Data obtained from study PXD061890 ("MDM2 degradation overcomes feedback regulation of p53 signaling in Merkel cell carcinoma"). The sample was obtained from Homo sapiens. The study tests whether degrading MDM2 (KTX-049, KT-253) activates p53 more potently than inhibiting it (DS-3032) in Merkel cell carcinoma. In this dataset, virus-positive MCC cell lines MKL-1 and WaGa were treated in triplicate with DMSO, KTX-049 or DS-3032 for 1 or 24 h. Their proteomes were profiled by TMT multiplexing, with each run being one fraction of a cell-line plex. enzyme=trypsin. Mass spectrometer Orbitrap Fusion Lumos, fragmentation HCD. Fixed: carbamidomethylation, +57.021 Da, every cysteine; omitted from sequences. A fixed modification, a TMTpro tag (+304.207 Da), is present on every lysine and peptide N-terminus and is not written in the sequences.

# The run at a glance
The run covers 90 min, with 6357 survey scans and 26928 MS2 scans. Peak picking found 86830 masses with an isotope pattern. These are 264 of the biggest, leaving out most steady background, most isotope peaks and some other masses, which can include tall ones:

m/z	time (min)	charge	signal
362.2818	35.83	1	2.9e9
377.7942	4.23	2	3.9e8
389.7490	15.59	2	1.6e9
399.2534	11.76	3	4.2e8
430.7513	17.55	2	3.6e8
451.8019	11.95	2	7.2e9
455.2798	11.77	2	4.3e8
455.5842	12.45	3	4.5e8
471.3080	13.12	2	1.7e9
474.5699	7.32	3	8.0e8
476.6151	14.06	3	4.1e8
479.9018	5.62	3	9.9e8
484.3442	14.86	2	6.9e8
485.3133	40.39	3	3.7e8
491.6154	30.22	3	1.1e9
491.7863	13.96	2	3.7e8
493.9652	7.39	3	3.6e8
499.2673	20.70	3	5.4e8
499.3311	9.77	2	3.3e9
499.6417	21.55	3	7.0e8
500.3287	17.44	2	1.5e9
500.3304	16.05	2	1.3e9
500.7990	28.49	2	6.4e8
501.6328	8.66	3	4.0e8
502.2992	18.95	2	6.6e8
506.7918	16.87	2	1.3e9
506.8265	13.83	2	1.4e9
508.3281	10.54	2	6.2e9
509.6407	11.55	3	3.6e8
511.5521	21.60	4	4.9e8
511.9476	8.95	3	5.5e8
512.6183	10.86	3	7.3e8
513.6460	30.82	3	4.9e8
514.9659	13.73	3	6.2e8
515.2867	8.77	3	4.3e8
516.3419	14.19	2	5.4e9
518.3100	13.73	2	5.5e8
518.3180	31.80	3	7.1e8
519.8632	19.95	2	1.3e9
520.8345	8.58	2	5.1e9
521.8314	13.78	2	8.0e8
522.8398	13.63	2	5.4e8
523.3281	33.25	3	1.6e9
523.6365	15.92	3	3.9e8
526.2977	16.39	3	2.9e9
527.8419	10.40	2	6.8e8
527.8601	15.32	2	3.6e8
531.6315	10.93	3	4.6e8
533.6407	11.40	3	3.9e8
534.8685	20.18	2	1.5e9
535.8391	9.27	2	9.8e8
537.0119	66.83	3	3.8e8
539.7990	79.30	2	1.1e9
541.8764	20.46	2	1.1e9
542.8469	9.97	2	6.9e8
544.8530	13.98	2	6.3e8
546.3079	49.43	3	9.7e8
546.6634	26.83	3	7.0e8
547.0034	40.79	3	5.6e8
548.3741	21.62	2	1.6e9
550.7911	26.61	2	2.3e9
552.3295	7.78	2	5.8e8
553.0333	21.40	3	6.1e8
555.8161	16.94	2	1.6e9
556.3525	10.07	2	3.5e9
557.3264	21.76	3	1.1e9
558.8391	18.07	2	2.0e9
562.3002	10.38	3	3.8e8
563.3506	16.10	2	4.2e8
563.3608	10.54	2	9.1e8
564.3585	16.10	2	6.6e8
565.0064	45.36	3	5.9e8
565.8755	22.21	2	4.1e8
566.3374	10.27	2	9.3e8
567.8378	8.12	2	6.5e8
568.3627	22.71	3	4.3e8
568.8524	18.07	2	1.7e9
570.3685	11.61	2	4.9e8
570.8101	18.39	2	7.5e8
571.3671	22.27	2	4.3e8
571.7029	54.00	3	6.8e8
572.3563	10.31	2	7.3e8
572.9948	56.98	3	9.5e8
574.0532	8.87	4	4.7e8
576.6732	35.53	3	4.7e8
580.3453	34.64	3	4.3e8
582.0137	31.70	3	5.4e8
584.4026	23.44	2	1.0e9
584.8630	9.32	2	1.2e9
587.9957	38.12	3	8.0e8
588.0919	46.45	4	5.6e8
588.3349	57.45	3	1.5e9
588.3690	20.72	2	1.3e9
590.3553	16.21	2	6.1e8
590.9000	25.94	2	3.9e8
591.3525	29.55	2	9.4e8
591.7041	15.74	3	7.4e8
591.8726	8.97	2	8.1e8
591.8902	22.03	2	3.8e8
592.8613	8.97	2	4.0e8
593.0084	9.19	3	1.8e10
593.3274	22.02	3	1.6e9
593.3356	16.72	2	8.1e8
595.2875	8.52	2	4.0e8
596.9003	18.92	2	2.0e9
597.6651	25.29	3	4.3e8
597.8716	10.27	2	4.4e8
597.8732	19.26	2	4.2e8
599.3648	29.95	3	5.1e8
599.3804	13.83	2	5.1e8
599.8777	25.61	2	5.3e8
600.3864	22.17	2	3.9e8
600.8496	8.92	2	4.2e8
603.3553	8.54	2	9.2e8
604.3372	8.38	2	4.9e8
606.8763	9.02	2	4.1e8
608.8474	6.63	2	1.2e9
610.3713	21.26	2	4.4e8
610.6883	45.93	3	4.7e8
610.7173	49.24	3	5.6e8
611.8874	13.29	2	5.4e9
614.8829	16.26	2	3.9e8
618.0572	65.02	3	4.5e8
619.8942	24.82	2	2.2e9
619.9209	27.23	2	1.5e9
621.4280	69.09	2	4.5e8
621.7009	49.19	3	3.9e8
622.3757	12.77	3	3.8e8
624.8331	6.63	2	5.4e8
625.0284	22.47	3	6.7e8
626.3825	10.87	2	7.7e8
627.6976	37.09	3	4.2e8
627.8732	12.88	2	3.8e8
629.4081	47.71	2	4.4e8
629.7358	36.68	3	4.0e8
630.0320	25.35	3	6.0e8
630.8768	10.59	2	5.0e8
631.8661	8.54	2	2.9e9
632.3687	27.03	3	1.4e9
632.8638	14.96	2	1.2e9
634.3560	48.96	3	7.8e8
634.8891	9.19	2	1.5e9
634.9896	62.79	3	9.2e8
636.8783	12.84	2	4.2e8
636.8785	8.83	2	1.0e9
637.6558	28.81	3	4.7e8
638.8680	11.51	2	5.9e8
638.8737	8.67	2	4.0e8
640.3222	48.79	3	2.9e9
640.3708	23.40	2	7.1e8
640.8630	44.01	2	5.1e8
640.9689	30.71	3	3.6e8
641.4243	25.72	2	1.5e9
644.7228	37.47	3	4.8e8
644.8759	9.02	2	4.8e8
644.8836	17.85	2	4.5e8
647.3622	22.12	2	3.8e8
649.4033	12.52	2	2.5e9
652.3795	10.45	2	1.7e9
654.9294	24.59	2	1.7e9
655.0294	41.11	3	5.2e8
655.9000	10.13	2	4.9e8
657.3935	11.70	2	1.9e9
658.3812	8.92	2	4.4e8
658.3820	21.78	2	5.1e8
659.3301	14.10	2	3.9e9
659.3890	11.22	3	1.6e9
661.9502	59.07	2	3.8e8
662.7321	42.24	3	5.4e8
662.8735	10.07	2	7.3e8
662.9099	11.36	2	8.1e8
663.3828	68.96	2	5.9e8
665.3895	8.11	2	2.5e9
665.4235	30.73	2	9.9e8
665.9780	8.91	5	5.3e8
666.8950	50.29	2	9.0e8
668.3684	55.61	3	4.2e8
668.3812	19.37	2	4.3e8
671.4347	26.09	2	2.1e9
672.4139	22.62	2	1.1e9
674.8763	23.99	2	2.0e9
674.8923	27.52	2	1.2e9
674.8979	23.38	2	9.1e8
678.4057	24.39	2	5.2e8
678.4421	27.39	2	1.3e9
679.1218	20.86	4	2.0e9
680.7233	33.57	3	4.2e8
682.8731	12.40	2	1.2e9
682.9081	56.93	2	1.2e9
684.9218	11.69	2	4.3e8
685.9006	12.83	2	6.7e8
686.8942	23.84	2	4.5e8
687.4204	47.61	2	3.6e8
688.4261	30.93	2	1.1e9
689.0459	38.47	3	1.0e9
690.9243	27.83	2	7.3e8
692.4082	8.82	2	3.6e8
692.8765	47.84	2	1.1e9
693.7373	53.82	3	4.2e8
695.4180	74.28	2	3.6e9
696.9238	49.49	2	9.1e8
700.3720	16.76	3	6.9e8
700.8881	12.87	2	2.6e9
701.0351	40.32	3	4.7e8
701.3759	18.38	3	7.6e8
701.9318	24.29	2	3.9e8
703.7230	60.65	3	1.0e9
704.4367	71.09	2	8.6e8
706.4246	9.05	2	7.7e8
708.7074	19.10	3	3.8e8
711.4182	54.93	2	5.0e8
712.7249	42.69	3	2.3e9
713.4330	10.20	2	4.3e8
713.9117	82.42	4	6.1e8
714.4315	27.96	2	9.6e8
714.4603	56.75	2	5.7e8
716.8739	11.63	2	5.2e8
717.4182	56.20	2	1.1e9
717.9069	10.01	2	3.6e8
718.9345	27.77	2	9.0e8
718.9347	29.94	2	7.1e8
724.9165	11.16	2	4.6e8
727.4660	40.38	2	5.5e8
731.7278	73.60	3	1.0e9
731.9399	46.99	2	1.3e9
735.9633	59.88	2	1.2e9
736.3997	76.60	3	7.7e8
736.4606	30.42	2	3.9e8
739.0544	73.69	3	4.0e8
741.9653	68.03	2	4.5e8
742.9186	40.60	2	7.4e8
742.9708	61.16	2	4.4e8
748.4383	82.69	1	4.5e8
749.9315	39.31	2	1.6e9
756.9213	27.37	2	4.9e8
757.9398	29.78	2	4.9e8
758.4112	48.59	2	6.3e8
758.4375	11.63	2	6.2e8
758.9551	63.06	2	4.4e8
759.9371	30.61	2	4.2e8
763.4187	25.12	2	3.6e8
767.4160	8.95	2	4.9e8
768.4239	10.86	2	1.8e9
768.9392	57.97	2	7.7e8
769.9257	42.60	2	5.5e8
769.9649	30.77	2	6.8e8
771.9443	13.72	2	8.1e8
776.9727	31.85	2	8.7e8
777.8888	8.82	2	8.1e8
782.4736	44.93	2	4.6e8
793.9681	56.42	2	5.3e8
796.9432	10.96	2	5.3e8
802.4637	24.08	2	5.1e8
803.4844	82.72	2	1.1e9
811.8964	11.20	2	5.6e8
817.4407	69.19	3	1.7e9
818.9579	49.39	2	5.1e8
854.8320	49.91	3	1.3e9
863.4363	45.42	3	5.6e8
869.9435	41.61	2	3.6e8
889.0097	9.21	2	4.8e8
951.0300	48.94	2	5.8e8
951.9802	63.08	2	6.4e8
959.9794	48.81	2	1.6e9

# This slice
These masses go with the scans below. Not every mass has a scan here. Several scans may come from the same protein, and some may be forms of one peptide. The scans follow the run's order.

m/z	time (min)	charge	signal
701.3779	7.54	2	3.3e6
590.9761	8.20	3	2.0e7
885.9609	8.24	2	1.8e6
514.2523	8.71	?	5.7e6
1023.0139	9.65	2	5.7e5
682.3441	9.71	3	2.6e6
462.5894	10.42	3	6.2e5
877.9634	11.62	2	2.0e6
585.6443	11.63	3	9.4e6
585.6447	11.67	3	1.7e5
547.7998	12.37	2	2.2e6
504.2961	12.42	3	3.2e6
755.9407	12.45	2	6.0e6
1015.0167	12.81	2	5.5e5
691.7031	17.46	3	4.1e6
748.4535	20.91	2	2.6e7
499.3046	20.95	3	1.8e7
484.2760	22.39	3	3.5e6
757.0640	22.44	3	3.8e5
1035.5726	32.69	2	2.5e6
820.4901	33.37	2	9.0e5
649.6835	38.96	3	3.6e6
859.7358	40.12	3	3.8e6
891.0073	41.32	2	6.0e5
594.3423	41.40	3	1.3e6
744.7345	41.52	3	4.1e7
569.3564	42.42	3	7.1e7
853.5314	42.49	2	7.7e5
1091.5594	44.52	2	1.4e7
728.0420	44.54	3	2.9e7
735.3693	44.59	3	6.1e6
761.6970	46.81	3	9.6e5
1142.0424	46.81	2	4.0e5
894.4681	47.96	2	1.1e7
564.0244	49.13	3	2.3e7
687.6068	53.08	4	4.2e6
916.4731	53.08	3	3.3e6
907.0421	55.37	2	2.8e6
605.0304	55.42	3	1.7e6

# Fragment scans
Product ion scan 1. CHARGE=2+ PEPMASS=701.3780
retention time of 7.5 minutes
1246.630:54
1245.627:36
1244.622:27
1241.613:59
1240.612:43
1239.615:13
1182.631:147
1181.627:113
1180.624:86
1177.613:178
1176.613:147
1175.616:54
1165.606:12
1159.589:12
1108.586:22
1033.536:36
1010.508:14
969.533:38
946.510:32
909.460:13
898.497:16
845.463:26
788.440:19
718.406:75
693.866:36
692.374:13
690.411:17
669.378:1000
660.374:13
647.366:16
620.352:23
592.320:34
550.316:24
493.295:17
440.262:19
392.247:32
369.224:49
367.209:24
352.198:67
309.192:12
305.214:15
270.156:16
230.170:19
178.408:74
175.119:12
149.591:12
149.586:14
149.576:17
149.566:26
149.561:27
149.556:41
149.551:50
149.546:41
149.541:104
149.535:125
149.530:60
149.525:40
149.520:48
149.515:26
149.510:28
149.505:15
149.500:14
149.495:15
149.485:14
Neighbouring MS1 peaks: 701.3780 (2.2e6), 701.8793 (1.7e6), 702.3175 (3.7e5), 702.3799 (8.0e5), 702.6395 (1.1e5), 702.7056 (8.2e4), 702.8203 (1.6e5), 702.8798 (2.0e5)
Rank 1: STGPAPM(ox)APPR (confidence 90%)
Peak identities: 175.119 y1, 369.224 y3, 440.262 y4, 909.460 y9, 1010.508 y10, 392.247 b1, 493.295 b2, 550.316 b3, 647.366 b4, 718.406 b5, 1033.536 b8, 352.198 y3-NH3, 620.352 y6-CH4SO, 788.440 y8-CH4SO, 845.463 y9-CH4SO, 946.510 y10-CH4SO, 898.497 b7-CH4SO, 969.533 b8-CH4SO, 690.411 a5, 669.378 prec-CH4SO++, 692.374 prec-H2O++, 305.214 whole tag

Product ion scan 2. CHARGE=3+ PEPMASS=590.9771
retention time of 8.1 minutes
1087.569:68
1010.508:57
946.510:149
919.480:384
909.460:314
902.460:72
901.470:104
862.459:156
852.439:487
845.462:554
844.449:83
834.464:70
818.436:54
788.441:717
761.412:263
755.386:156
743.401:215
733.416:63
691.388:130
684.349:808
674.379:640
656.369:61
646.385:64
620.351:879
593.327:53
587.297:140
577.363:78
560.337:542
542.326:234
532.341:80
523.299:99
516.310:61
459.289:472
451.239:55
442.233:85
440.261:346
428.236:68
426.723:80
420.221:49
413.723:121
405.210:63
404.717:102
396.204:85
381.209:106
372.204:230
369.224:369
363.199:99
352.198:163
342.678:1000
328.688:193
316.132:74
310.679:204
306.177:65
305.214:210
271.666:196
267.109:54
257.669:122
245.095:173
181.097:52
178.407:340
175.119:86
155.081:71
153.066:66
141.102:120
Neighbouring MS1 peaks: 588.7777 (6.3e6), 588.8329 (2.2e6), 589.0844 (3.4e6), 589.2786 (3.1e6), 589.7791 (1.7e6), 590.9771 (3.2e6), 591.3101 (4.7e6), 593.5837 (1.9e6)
Against scan 1, the neutral mass is about 369.17 Da heavier. The peaks in common include that scan's y1, y3, y4, y9 and y10. Moved by the same mass: that scan's b1 to 761.412 (b5 here), b2 to 862.459 (b6 here), b3 to 919.480 (b7 here), b5 to 1087.569 (b9 here).
Rank 1: PGTNSTGPAPM(ox)APPR (confidence 99%)
Peak identities: 175.119 y1, 369.224 y3, 440.261 y4, 587.297 y5, 684.349 y6, 342.678 y6++, 755.386 y7, 852.439 y8, 426.723 y8++, 909.460 y9, 1010.508 y10, 459.289 b2, 560.337 b3, 674.379 b4, 761.412 b5, 862.459 b6, 919.480 b7, 1087.569 b9, 352.198 y3-NH3, 523.299 y5-CH4SO, 620.351 y6-CH4SO, 310.679 y6-CH4SO++, 691.388 y7-CH4SO, 788.441 y8-CH4SO, 845.462 y9-CH4SO, 946.510 y10-CH4SO, 542.326 b3-H2O, 656.369 b4-H2O, 743.401 b5-H2O, 844.449 b6-H2O, 901.470 b7-H2O, 902.460 b7-NH3, 532.341 a3, 646.385 a4, 733.416 a5, 834.464 a6, 155.081 internal GP, 245.095 internal PM(ox), 316.132 internal APM(ox), 305.214 whole tag

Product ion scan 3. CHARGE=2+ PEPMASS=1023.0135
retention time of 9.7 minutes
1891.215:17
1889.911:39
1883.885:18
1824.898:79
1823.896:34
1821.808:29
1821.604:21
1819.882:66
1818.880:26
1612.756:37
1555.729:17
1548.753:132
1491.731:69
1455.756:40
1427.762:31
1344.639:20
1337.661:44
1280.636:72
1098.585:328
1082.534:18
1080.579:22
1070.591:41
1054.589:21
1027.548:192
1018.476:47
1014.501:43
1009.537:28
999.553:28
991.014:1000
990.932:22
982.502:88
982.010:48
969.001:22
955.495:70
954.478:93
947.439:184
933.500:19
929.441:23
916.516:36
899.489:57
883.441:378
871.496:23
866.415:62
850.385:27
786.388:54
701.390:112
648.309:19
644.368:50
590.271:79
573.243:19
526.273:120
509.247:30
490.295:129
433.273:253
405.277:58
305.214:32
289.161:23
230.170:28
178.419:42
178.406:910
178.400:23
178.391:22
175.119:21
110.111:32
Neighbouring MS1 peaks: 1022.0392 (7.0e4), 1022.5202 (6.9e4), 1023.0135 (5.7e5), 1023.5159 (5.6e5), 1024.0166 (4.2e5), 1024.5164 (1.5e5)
Rank 1: QGPGGPTQAPPYPGM(ox)NR (confidence 99%)
Peak identities: 175.119 y1, 289.161 y2, 590.271 y5, 850.385 y7, 947.439 y8, 1018.476 y9, 1344.639 y12, 1555.729 y15, 1612.756 y16, 433.273 b1, 490.295 b2, 644.368 b4, 701.390 b5, 899.489 b7, 1027.548 b8, 1098.585 b9, 1455.756 b12, 526.273 y5-CH4SO, 573.243 y5-NH3, 786.388 y7-CH4SO, 883.441 y8-CH4SO, 954.478 y9-CH4SO, 1082.534 y10-CH4SO, 1280.636 y12-CH4SO, 1337.661 y13-CH4SO, 1491.731 y15-CH4SO, 1548.753 y16-CH4SO, 1009.537 b8-H2O, 1080.579 b9-H2O, 405.277 a1, 871.496 a7, 999.553 a8, 1070.591 a9, 1427.762 a12, 991.014 prec-CH4SO++, 1014.501 prec-NH3++, 305.214 whole tag

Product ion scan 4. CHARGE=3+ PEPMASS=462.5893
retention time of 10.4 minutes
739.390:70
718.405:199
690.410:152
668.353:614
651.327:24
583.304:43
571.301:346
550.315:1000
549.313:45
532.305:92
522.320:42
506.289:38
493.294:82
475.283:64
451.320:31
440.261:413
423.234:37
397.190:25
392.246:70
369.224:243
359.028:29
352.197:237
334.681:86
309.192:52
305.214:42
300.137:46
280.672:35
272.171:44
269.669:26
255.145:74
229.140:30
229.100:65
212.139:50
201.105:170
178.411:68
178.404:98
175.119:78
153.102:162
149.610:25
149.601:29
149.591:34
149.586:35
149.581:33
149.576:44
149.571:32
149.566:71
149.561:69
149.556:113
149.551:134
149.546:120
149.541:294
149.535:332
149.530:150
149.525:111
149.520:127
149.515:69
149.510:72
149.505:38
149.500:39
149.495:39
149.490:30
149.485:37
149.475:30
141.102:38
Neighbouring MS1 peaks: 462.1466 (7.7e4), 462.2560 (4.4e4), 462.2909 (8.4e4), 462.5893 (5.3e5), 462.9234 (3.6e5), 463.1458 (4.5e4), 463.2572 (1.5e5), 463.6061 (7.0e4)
Against scan 1, this peptide measures about 16.00 Da lighter. Shared peaks include scan 1's b1, b2, b3, b5, y1, y3 and y4.
Rank 1: STGPAPMAPPR (confidence 99%)
Peak identities: 175.119 y1, 272.171 y2, 369.224 y3, 440.261 y4, 571.301 y5, 668.353 y6, 334.681 y6++, 739.390 y7, 392.246 b1, 493.294 b2, 550.315 b3, 718.405 b5, 255.145 y2-NH3, 352.197 y3-NH3, 423.234 y4-NH3, 651.327 y6-NH3, 475.283 b2-H2O, 532.305 b3-H2O, 522.320 a3, 690.410 a5, 201.105 internal PM-CO, 229.100 internal PM, 300.137 internal APM, 397.190 internal PAPM, 305.214 whole tag

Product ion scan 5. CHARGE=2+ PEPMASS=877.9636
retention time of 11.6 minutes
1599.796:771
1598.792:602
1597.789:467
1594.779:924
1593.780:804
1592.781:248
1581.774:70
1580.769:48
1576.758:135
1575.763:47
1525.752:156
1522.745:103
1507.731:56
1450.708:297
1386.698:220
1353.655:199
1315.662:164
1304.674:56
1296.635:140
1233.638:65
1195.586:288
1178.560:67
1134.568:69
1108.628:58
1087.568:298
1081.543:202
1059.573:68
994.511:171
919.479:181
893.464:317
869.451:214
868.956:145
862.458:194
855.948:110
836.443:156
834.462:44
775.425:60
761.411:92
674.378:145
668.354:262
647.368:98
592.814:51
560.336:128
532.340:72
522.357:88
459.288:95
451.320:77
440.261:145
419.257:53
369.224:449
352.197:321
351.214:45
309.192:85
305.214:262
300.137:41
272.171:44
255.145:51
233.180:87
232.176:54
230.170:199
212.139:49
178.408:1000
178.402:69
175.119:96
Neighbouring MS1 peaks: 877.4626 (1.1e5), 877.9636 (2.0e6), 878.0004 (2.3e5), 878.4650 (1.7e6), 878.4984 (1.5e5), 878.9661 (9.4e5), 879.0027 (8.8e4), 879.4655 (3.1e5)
Relative to scan 2, the neutral mass is about 16.00 Da lighter. The peaks in common include scan 2's b4, b5, b6, b7, b9, y1, y3 and y4. Moved by the same mass: scan 2's y6 to 668.354, y8 to 836.443, y9 to 893.464, y10 to 994.511.
Rank 1: PGTNSTGPAPMAPPR (confidence 99%)
Peak identities: 175.119 y1, 272.171 y2, 369.224 y3, 440.261 y4, 668.354 y6, 836.443 y8, 893.464 y9, 994.511 y10, 1081.543 y11, 1195.586 y12, 1296.635 y13, 1353.655 y14, 459.288 b2, 560.336 b3, 674.378 b4, 761.411 b5, 862.458 b6, 919.479 b7, 1087.568 b9, 1315.662 b11, 1386.698 b12, 255.145 y2-NH3, 351.214 y3-H2O, 352.197 y3-NH3, 1178.560 y12-NH3, 532.340 a3, 834.462 a6, 1059.573 a9, 868.956 prec-H2O++, 869.451 prec-NH3++, 300.137 internal APM, 305.214 whole tag

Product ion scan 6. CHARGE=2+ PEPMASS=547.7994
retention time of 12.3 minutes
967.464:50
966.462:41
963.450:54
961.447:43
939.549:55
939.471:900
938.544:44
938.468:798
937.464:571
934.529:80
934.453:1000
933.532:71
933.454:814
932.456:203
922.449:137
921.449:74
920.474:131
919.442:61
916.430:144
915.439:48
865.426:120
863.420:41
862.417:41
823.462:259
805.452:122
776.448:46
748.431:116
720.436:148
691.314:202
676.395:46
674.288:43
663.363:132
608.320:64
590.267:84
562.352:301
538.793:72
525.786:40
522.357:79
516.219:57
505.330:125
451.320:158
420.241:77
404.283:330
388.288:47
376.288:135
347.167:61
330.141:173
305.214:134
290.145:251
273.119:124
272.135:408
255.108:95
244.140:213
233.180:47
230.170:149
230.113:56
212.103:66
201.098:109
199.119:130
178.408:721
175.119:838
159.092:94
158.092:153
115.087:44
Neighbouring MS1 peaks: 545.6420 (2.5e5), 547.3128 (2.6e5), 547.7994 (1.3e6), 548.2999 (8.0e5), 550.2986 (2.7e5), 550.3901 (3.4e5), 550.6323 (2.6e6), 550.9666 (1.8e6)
Rank 1: VTGWGN(deam)R (confidence 99%)
Peak identities: 175.119 y1, 290.145 y2, 347.167 y3, 590.267 y5, 691.314 y6, 404.283 b1, 505.330 b2, 562.352 b3, 748.431 b4, 805.452 b5, 920.474 b6, 158.092 y1-NH3, 272.135 y2-H2O, 273.119 y2-NH3, 330.141 y3-NH3, 516.219 y4-NH3, 674.288 y6-NH3, 376.288 a1, 720.436 a4, 538.793 prec-H2O++, 159.092 Imm-W, 305.214 whole tag

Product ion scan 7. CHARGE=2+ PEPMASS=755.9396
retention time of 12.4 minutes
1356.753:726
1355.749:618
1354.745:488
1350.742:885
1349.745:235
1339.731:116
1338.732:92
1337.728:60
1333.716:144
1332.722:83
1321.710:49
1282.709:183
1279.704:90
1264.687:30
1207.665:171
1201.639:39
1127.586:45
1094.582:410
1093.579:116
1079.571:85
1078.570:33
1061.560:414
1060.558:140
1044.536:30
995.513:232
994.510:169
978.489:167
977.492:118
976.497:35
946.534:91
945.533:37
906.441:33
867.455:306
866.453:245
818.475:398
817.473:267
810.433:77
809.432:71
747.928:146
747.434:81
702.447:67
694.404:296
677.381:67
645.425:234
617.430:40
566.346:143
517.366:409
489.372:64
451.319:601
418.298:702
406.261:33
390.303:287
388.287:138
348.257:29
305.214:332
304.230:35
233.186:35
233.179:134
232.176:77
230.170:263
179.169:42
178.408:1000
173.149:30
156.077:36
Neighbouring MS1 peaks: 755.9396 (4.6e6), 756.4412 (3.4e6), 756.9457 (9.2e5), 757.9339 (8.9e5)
Rank 1: LVQGDQDK (confidence 99%)
Peak identities: 451.319 y1, 566.346 y2, 694.404 y3, 809.432 y4, 866.453 y5, 994.510 y6, 1093.579 y7, 418.298 b1, 517.366 b2, 645.425 b3, 702.447 b4, 817.473 b5, 945.533 b6, 1060.558 b7, 677.381 y3-NH3, 976.497 y6-H2O, 977.492 y6-NH3, 390.303 a1, 489.372 a2, 617.430 a3, 305.214 whole tag

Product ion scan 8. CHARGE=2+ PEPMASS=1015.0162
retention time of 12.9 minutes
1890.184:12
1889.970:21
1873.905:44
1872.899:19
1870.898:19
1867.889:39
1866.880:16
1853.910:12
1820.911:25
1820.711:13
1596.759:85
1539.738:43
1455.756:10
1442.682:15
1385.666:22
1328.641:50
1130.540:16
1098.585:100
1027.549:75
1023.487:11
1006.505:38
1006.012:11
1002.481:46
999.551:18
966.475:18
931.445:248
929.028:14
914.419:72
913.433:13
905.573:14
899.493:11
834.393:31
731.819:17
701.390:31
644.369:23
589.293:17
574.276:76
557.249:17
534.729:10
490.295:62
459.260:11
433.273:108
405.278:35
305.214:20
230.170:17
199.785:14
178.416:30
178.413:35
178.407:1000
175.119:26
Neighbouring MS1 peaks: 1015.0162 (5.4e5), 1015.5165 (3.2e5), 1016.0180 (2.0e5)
Relative to scan 3, the neutral mass is about 15.99 Da lighter. Recurring here: scan 3's b2, b4, b5, b7, b8, b9, b12 and y1. Shifted by that mass: that scan's y5 to 574.276, y7 to 834.393, y8 to 931.445, y9 to 1002.481, y12 to 1328.641.
Rank 1: QGPGGPTQAPPYPGMNR (confidence 99%)
Peak identities: 175.119 y1, 574.276 y5, 834.393 y7, 931.445 y8, 1002.481 y9, 1130.540 y10, 1328.641 y12, 1385.666 y13, 1442.682 y14, 1539.738 y15, 1596.759 y16, 433.273 b1, 490.295 b2, 644.369 b4, 701.390 b5, 899.493 b7, 1027.549 b8, 1098.585 b9, 1455.756 b12, 557.249 y5-NH3, 914.419 y8-NH3, 405.278 a1, 999.551 a8, 1006.012 prec-H2O++, 1006.505 prec-NH3++, 305.214 whole tag

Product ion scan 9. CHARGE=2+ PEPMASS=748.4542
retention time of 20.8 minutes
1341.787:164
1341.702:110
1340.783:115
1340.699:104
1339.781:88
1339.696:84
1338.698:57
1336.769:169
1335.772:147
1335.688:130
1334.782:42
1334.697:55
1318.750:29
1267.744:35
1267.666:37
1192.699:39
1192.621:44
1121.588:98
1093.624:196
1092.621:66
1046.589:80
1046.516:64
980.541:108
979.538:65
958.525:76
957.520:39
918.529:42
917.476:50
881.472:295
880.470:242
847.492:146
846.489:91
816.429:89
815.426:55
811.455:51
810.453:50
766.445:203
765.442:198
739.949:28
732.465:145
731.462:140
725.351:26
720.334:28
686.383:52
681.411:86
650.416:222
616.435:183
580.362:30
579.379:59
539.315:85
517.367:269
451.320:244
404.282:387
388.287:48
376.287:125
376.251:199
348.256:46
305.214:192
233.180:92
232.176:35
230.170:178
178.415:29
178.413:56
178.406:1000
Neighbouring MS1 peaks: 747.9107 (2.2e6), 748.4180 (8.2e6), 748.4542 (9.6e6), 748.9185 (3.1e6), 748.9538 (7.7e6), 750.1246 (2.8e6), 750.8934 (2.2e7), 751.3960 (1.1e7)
Rank 1: VLVN(deam)DAQK (confidence 99%)
Peak identities: 451.320 y1, 579.379 y2, 650.416 y3, 765.442 y4, 880.470 y5, 979.538 y6, 1092.621 y7, 404.282 b1, 517.367 b2, 616.435 b3, 731.462 b4, 846.489 b5, 376.287 a1, 305.214 whole tag

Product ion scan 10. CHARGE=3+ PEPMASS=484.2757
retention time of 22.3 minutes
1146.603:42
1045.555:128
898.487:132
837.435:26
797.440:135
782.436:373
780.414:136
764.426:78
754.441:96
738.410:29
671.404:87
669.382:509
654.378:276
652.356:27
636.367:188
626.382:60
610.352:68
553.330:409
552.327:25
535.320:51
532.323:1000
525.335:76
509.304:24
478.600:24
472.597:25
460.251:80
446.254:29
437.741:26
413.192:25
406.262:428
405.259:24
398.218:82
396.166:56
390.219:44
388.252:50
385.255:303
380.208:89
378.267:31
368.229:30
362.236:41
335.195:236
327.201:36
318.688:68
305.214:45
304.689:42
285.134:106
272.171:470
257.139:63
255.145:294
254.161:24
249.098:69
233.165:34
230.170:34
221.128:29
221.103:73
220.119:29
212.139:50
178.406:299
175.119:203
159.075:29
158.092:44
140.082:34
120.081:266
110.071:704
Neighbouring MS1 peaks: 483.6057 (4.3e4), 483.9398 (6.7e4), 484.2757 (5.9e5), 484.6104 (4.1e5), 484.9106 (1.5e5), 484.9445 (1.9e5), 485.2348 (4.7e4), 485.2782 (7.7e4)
Rank 1: TFTQHFIPR (confidence 99%)
Peak identities: 175.119 y1, 272.171 y2, 385.255 y3, 532.323 y4, 669.382 y5, 335.195 y5++, 797.440 y6, 898.487 y7, 1045.555 y8, 406.262 b1, 553.330 b2, 654.378 b3, 782.436 b4, 460.251 b5++, 158.092 y1-NH3, 254.161 y2-H2O, 255.145 y2-NH3, 368.229 y3-NH3, 652.356 y5-NH3, 780.414 y6-NH3, 535.320 b2-H2O, 636.367 b3-H2O, 764.426 b4-H2O, 378.267 a1, 525.335 a2, 626.382 a3, 754.441 a4, 478.600 prec-NH3+++, 257.139 internal HF-CO, 285.134 internal HF, 398.218 internal HFI, 413.192 internal QHF, 110.071 Imm-H, 120.081 Imm-F, 305.214 whole tag

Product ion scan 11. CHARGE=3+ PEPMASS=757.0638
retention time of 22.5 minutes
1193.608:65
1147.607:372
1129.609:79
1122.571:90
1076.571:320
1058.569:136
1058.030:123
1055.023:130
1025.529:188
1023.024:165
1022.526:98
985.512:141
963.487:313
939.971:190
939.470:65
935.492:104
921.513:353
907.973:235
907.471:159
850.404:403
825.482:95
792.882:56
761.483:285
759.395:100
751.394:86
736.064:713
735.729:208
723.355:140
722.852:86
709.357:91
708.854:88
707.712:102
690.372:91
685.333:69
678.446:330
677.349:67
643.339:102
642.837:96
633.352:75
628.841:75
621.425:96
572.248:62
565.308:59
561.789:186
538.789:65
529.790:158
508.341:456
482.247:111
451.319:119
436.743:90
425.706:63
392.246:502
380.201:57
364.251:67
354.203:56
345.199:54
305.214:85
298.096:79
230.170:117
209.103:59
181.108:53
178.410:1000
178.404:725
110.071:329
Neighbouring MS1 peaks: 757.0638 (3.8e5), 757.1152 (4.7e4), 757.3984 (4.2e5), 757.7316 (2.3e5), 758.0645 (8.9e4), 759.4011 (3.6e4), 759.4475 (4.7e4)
Rank 1: SPGSGCILAHCM(ox)GLGK (confidence 99%)
Peak identities: 451.319 y1, 508.341 y2, 621.425 y3, 678.446 y4, 825.482 y5, 985.512 y6, 1122.571 y7, 561.789 y7++, 1193.608 y8, 939.470 y15++, 392.246 b1, 633.352 b4, 690.372 b5, 850.404 b6, 963.487 b7, 1076.571 b8, 1147.607 b9, 642.837 b10++, 722.852 b11++, 761.483 y5-CH4SO, 921.513 y6-CH4SO, 529.790 y7-CH4SO++, 1129.609 y8-CH4SO, 907.471 y15-CH4SO++, 1058.569 b8-H2O, 364.251 a1, 935.492 a7, 735.729 prec-CH4SO+++, 751.394 prec-NH3+++, 181.108 internal AH-CO, 209.103 internal AH, 298.096 internal HC, 572.248 internal PGSGCI, 110.071 Imm-H, 305.214 whole tag, 643.339 b10++ isotope, 723.355 b11++ isotope, 907.973 y15-CH4SO++ isotope

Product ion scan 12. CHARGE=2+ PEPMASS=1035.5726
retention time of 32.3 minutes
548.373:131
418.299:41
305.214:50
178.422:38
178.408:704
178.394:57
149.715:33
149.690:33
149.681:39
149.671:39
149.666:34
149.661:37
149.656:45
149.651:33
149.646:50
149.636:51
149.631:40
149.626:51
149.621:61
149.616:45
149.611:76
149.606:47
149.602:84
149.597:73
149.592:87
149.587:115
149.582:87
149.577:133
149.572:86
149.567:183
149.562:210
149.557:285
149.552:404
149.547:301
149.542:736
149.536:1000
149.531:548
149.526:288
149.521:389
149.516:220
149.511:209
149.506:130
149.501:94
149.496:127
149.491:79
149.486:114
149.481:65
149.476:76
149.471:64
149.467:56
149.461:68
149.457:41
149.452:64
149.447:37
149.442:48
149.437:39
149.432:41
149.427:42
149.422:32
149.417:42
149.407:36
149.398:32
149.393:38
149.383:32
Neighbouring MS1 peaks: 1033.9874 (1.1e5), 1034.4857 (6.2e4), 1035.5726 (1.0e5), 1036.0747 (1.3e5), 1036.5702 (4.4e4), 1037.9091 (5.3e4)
Rank 1: LNSPEETAFQTPK (confidence 60%)
Peak identities: 548.373 y2, 418.299 b1, 305.214 whole tag

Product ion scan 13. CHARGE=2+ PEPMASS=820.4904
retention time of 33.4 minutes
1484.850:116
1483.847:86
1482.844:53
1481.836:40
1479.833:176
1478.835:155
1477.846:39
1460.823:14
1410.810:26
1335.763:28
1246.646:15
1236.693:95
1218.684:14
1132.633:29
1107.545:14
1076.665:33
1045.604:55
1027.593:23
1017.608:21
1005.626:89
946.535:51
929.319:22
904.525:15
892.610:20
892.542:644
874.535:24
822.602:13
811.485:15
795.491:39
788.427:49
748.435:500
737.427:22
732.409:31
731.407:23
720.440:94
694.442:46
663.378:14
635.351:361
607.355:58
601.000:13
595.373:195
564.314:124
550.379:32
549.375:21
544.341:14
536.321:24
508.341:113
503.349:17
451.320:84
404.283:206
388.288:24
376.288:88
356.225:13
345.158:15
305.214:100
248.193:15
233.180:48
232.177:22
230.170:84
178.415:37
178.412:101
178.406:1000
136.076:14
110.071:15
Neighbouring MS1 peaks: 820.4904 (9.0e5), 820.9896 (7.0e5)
Rank 1: VCALPTVSGK (confidence 99%)
Peak identities: 451.320 y1, 508.341 y2, 595.373 y3, 694.442 y4, 795.491 y5, 892.542 y6, 1005.626 y7, 1076.665 y8, 1236.693 y9, 404.283 b1, 564.314 b2, 635.351 b3, 748.435 b4, 946.535 b6, 1045.604 b7, 1132.633 b8, 874.535 y6-H2O, 1218.684 y9-H2O, 1027.593 b7-H2O, 376.288 a1, 536.321 a2, 607.355 a3, 720.440 a4, 1017.608 a7, 811.485 prec-H2O++, 345.158 internal CAL, 305.214 whole tag

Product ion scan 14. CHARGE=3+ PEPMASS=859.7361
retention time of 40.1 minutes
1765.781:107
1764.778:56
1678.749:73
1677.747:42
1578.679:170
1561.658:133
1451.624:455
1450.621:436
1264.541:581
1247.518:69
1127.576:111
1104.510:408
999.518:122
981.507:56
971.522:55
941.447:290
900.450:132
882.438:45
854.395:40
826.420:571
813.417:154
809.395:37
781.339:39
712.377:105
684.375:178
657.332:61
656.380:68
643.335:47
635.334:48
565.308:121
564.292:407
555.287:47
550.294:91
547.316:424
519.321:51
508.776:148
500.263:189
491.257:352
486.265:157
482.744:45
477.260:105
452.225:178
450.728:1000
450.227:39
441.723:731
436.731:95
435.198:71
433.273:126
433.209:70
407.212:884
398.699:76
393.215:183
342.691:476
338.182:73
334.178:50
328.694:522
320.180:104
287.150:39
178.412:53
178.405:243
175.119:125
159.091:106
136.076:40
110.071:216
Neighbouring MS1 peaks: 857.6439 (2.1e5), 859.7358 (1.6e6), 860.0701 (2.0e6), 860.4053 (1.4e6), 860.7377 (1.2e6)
Rank 1: QNHESVQWCYDNFINYR (confidence 99%)
Peak identities: 175.119 y1, 338.182 y2, 452.225 y3, 565.308 y4, 712.377 y5, 826.420 y6, 941.447 y7, 1104.510 y8, 1264.541 y9, 1450.621 y10, 1578.679 y11, 1677.747 y12, 1764.778 y13, 433.273 b1, 547.316 b2, 684.375 b3, 342.691 b3++, 813.417 b4, 407.212 b4++, 900.450 b5, 450.728 b5++, 999.518 b6, 500.263 b6++, 1127.576 b7, 564.292 b7++, 657.332 b8++, 435.198 y3-NH3, 809.395 y6-NH3, 1247.518 y9-NH3, 1561.658 y11-NH3, 334.178 b3-NH3++, 398.699 b4-NH3++, 882.438 b5-H2O, 441.723 b5-H2O++, 981.507 b6-H2O, 491.257 b6-H2O++, 555.287 b7-H2O++, 519.321 a2, 656.380 a3, 971.522 a6, 110.071 Imm-H, 136.076 Imm-Y, 159.091 Imm-W, 1451.624 y10 isotope, 1678.749 y12 isotope, 1765.781 y13 isotope

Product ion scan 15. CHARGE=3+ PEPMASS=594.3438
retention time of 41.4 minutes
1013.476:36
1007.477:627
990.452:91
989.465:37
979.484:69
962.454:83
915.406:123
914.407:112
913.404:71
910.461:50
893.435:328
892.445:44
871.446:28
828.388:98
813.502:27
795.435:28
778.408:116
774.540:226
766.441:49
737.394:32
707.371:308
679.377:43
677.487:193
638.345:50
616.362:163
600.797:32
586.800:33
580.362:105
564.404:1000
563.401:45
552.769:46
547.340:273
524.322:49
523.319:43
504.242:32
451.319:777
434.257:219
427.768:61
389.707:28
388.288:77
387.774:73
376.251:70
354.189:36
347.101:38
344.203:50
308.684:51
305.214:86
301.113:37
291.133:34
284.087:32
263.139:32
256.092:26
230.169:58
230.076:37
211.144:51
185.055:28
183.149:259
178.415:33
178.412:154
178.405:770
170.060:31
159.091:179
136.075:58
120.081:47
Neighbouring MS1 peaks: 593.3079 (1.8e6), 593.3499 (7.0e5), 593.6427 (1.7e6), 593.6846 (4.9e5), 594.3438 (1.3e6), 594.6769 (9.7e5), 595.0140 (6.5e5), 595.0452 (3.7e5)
Rank 1: ELCADNPILK (confidence 99%)
Peak identities: 451.319 y1, 564.404 y2, 677.487 y3, 774.540 y4, 387.774 y4++, 434.257 b1, 547.340 b2, 707.371 b3, 778.408 b4, 893.435 b5, 1007.477 b6, 989.465 b6-H2O, 990.452 b6-NH3, 679.377 a3, 979.484 a6, 183.149 internal PI-CO, 211.144 internal PI, 230.076 internal DN, 301.113 internal ADN, 347.101 internal CAD, 305.214 whole tag

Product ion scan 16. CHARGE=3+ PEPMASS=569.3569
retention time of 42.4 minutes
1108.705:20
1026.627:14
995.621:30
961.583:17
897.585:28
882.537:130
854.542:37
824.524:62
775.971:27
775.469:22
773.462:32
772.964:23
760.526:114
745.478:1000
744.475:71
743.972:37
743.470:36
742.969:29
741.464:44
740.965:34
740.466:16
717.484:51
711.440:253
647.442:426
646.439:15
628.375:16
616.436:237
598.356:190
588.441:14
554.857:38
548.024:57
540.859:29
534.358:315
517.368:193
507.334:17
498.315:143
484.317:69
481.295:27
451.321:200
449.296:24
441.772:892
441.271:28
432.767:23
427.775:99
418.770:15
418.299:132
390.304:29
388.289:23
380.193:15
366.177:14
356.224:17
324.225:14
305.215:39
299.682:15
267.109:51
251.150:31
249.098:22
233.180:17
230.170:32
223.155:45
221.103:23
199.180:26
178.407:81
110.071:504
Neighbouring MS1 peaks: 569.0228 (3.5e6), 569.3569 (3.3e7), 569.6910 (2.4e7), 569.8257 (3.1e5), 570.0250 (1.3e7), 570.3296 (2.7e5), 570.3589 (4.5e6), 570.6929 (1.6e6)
Rank 1: IVVEHIIM(ox)K (confidence 99%)
Peak identities: 451.321 y1, 598.356 y2, 299.682 y2++, 711.440 y3, 356.224 y3++, 824.524 y4, 961.583 y5, 481.295 y5++, 418.299 b1, 517.368 b2, 616.436 b3, 745.478 b4, 882.537 b5, 441.772 b5++, 995.621 b6, 498.315 b6++, 1108.705 b7, 554.857 b7++, 628.375 b8++, 534.358 y2-CH4SO, 647.442 y3-CH4SO, 324.225 y3-CH4SO++, 760.526 y4-CH4SO, 897.585 y5-CH4SO, 449.296 y5-CH4SO++, 1026.627 y6-CH4SO, 432.767 b5-H2O++, 390.304 a1, 588.441 a3, 717.484 a4, 854.542 a5, 548.024 prec-CH4SO+++, 223.155 internal HI-CO, 249.098 internal EH-H2O, 251.150 internal HI, 267.109 internal EH, 366.177 internal VEH, 380.193 internal EHI, 110.071 Imm-H, 305.215 whole tag

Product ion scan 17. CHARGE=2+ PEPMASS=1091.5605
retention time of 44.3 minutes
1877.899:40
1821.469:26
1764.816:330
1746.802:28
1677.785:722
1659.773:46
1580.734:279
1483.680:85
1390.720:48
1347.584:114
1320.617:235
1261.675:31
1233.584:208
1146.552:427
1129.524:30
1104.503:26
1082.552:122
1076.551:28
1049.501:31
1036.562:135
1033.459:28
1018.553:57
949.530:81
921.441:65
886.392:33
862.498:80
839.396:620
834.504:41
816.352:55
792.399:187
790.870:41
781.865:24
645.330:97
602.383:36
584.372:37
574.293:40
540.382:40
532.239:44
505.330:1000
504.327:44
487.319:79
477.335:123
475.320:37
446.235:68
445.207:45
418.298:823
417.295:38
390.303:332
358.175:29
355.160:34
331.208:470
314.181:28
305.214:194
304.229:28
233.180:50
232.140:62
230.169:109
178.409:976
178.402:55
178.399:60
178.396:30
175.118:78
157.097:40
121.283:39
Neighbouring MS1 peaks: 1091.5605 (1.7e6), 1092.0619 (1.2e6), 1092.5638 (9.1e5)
Rank 1: LSPPYSSPQEFAQDVGR (confidence 99%)
Peak identities: 175.118 y1, 232.140 y2, 331.208 y3, 446.235 y4, 574.293 y5, 645.330 y6, 792.399 y7, 921.441 y8, 1049.501 y9, 1146.552 y10, 1233.584 y11, 1320.617 y12, 1483.680 y13, 1580.734 y14, 790.870 y14++, 1677.785 y15, 839.396 y15++, 1764.816 y16, 418.298 b1, 505.330 b2, 602.383 b3, 862.498 b5, 949.530 b6, 1036.562 b7, 1261.675 b9, 1390.720 b10, 314.181 y3-NH3, 1129.524 y10-NH3, 781.865 y14-H2O++, 1659.773 y15-H2O, 1746.802 y16-H2O, 487.319 b2-H2O, 584.372 b3-H2O, 1018.553 b7-H2O, 390.303 a1, 477.335 a2, 834.504 a5, 1082.552 prec-H2O++, 157.097 internal VG, 355.160 internal PQE, 358.175 internal PPY, 445.207 internal SPPY, 532.239 internal PPYSS, 305.214 whole tag

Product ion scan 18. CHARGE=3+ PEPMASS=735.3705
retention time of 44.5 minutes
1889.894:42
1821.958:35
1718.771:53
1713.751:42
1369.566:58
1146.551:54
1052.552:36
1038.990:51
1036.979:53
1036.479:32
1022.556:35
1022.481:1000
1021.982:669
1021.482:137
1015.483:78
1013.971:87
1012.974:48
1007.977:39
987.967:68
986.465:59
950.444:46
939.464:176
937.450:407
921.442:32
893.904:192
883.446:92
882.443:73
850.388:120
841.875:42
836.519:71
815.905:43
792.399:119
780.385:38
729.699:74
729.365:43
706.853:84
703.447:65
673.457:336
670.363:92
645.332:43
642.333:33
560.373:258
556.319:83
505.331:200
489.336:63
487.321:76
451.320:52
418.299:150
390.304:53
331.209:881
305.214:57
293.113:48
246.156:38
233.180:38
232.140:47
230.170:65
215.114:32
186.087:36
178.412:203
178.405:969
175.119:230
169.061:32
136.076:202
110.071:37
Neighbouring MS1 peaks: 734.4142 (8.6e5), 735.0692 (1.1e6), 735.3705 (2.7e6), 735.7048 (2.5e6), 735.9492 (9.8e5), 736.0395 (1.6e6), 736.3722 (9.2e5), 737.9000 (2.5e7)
Rank 1: no confident match

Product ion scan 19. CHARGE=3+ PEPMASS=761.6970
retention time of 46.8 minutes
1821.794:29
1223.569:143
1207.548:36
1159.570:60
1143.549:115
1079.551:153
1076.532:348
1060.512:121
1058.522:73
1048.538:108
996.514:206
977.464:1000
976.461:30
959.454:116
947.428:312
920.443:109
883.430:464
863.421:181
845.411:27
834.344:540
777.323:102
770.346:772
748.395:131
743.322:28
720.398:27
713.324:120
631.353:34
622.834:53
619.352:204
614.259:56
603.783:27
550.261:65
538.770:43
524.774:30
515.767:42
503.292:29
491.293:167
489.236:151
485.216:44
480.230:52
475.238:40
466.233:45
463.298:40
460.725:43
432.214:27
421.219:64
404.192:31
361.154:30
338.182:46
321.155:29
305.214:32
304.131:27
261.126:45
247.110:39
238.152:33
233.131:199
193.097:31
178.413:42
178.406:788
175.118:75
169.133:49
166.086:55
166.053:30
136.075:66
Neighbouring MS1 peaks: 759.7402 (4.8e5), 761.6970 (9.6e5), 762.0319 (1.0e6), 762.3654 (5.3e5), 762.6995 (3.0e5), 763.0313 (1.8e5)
Rank 1: WQEDGGVM(ox)IIGYEM(ox)YR (confidence 99%)
Peak identities: 175.118 y1, 338.182 y2, 485.216 y3, 614.259 y4, 777.323 y5, 834.344 y6, 947.428 y7, 1060.512 y8, 1207.548 y9, 491.293 b1, 619.352 b2, 748.395 b3, 863.421 b4, 920.443 b5, 977.464 b6, 1076.532 b7, 1223.569 b8, 321.155 y2-NH3, 421.219 y3-CH4SO, 550.261 y4-CH4SO, 713.324 y5-CH4SO, 770.346 y6-CH4SO, 883.430 y7-CH4SO, 996.514 y8-CH4SO, 1143.549 y9-CH4SO, 845.411 b4-H2O, 959.454 b6-H2O, 1058.522 b7-H2O, 1159.570 b8-CH4SO, 463.298 a1, 720.398 a3, 1048.538 a7, 233.131 internal M(ox)I-CO, 247.110 internal VM(ox), 261.126 internal M(ox)I, 304.131 internal GVM(ox), 361.154 internal GGVM(ox), 136.075 Imm-Y, 305.214 whole tag

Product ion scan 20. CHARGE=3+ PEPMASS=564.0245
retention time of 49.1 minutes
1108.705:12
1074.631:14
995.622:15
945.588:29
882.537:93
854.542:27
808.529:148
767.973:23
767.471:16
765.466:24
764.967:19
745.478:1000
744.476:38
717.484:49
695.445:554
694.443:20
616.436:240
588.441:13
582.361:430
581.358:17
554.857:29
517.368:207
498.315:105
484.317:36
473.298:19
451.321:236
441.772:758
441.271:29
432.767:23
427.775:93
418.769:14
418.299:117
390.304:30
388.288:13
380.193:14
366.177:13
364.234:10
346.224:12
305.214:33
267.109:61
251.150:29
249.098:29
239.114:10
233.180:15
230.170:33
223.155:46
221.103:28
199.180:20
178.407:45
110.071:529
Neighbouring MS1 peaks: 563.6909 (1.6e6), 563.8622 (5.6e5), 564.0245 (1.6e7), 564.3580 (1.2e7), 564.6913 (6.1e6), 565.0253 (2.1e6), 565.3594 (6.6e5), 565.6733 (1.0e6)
Relative to scan 16, this peptide measures about 16.00 Da lighter. Recurring here: that scan's b4, b5, b5++, b6, b6++, b7, b7++ and y1. Moved by the same mass, divided by the ion's charge: that scan's y2 to 582.361, y3 to 695.445, y4 to 808.529, y5 to 945.588, y5++ to 473.298.
Rank 1: IVVEHIIMK (confidence 99%)
Peak identities: 451.321 y1, 582.361 y2, 695.445 y3, 808.529 y4, 945.588 y5, 473.298 y5++, 1074.631 y6, 418.299 b1, 517.368 b2, 616.436 b3, 745.478 b4, 882.537 b5, 441.772 b5++, 995.622 b6, 498.315 b6++, 1108.705 b7, 554.857 b7++, 432.767 b5-H2O++, 390.304 a1, 588.441 a3, 717.484 a4, 854.542 a5, 223.155 internal HI-CO, 239.114 internal EH-CO, 249.098 internal EH-H2O, 251.150 internal HI, 267.109 internal EH, 364.234 internal HII, 366.177 internal VEH, 380.193 internal EHI, 110.071 Imm-H, 305.214 whole tag

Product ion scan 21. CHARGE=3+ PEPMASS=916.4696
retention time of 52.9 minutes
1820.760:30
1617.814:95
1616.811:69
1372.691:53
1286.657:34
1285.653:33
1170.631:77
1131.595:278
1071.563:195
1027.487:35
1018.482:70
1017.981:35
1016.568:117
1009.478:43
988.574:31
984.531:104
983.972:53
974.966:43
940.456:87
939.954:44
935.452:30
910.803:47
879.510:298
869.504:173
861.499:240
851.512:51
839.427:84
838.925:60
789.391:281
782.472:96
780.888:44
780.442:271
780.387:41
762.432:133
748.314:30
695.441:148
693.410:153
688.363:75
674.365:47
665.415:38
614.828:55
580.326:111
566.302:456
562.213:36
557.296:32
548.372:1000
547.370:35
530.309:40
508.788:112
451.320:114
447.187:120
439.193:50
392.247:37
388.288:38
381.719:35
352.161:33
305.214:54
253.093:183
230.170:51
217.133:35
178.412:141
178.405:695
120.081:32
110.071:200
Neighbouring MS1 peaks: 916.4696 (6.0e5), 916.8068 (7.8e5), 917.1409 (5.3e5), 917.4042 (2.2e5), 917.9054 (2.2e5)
Rank 1: SSTISVHDPFSDVSDSSFPK (confidence 99%)
Peak identities: 451.320 y1, 548.372 y2, 695.441 y3, 782.472 y4, 869.504 y5, 984.531 y6, 1071.563 y7, 1170.631 y8, 1285.653 y9, 1372.691 y10, 1616.811 y12, 392.247 b1, 580.326 b3, 693.410 b4, 780.442 b5, 879.510 b6, 1016.568 b7, 508.788 b7++, 1131.595 b8, 566.302 b8++, 614.828 b9++, 688.363 b10++, 789.391 b12++, 838.925 b13++, 939.954 b15++, 762.432 b5-H2O, 861.499 b6-H2O, 557.296 b8-H2O++, 780.387 b12-H2O++, 1017.981 b17-H2O++, 665.415 a4, 851.512 a6, 988.574 a7, 910.803 prec-NH3+++, 253.093 internal HD, 352.161 internal VHD, 439.193 internal SVHD, 447.187 internal DPFS, 110.071 Imm-H, 120.081 Imm-F, 305.214 whole tag, 780.888 b12-H2O++ isotope, 839.427 b13++ isotope, 940.456 b15++ isotope, 1018.482 b17-H2O++ isotope, 1286.657 y9 isotope, 1617.814 y12 isotope

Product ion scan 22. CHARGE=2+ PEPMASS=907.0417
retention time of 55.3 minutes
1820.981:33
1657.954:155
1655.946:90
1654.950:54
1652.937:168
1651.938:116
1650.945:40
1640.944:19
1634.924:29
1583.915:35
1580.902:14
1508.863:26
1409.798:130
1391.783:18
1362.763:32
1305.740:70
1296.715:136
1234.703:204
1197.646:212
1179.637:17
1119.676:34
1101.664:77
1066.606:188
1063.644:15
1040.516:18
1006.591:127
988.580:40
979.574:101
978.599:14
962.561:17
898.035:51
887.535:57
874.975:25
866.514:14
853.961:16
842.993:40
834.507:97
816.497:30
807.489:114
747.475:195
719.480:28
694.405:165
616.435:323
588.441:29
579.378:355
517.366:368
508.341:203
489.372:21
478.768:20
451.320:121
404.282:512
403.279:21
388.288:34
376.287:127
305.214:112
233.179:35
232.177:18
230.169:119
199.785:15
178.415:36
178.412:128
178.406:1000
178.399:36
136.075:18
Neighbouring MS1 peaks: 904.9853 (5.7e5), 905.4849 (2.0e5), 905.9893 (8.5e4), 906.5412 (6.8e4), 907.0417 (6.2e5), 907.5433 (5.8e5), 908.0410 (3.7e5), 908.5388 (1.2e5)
Rank 1: VIVMSATLDAGK (confidence 99%)
Peak identities: 451.320 y1, 508.341 y2, 579.378 y3, 694.405 y4, 807.489 y5, 979.574 y7, 1066.606 y8, 1197.646 y9, 1296.715 y10, 1409.798 y11, 404.282 b1, 517.366 b2, 616.435 b3, 747.475 b4, 834.507 b5, 1006.591 b7, 1119.676 b8, 1234.703 b9, 1305.740 b10, 1362.763 b11, 1179.637 y9-H2O, 1391.783 y11-H2O, 816.497 b5-H2O, 887.535 b6-H2O, 988.580 b7-H2O, 1101.664 b8-H2O, 376.287 a1, 489.372 a2, 588.441 a3, 719.480 a4, 978.599 a7, 898.035 prec-H2O++, 305.214 whole tag

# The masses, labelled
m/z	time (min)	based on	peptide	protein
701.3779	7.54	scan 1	STGPAPM(ox)APPR	TRIM28
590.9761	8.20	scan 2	PGTNSTGPAPM(ox)APPR	TRIM28
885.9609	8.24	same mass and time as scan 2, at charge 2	PGTNSTGPAPM(ox)APPR	TRIM28
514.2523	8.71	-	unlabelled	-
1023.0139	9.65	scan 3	QGPGGPTQAPPYPGM(ox)NR	ARID1B
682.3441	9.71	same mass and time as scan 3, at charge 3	QGPGGPTQAPPYPGM(ox)NR	ARID1B
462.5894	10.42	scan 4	STGPAPMAPPR	TRIM28
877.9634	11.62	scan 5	PGTNSTGPAPMAPPR	TRIM28
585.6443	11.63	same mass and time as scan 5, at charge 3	PGTNSTGPAPMAPPR	TRIM28
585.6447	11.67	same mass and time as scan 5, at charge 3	PGTNSTGPAPMAPPR	TRIM28
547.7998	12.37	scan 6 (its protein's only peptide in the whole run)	VTGWGN(deam)R	F2 of Bos taurus, a contaminant (rests on one peptide)
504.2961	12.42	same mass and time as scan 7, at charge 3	LVQGDQDK	CALCOCO2
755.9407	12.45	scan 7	LVQGDQDK	CALCOCO2
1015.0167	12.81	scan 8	QGPGGPTQAPPYPGMNR	ARID1B
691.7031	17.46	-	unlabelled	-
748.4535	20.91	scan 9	VLVN(deam)DAQK	TRIM28
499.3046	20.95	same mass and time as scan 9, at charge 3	VLVN(deam)DAQK	TRIM28
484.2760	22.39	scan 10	TFTQHFIPR	CALCOCO2
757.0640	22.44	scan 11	SPGSGCILAHCM(ox)GLGK	ATRX
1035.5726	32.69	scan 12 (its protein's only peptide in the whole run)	LNSPEETAFQTPK (uncertain)	NDC1, if the peptide is right (rests on one peptide)
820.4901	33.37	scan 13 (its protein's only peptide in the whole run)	VCALPTVSGK	CDC25C (rests on one peptide)
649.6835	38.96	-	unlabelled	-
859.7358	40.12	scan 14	QNHESVQWCYDNFINYR	DHX15
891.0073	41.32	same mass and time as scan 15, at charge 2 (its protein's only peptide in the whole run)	ELCADNPILK	CPAP (rests on one peptide)
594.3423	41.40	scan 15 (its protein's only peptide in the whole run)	ELCADNPILK	CPAP (rests on one peptide)
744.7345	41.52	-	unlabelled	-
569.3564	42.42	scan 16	IVVEHIIM(ox)K	TMEM33
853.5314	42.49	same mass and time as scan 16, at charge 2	IVVEHIIM(ox)K	TMEM33
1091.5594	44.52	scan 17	LSPPYSSPQEFAQDVGR	TRIM28
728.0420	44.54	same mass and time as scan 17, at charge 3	LSPPYSSPQEFAQDVGR	TRIM28
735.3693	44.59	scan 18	unlabelled	-
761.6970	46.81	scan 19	WQEDGGVM(ox)IIGYEM(ox)YR	ATRX
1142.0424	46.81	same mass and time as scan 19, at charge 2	WQEDGGVM(ox)IIGYEM(ox)YR	ATRX
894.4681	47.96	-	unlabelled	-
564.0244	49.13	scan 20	IVVEHIIMK	TMEM33
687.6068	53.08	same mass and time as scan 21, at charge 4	SSTISVHDPFSDVSDSSFPK	ARID1B
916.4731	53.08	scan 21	SSTISVHDPFSDVSDSSFPK	ARID1B
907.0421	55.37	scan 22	VIVMSATLDAGK	DHX15
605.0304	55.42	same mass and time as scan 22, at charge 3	VIVMSATLDAGK	DHX15

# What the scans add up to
- Scans 1, 2, 4, 5, 9 and 17: 4 peptides of Transcription intermediary factor 1-beta (TRIM28, Q13263). These scans cover residues 312-319, 413-427 and 751-767 of its 835 residues.
- Scans 3, 8 and 21: 2 peptides of AT-rich interactive domain-containing protein 1B (ARID1B, Q8NFD5). These scans cover residues 1301-1320 and 1549-1565 of its 2319 residues.
- Scans 7 and 10: 2 peptides of Calcium-binding and coiled-coil domain-containing protein 2 (CALCOCO2, Q13137). These scans cover residues 43-51 and 247-254 of its 446 residues.
- Scans 11 and 19: 2 peptides of Transcriptional regulator ATRX (ATRX, P46100). These scans cover residues 1585-1600 and 1672-1687 of its 2492 residues.
- Scans 14 and 22: 2 peptides of ATP-dependent RNA helicase DHX15 (DHX15, O43143). These scans cover residues 288-299 and 636-652 of its 795 residues.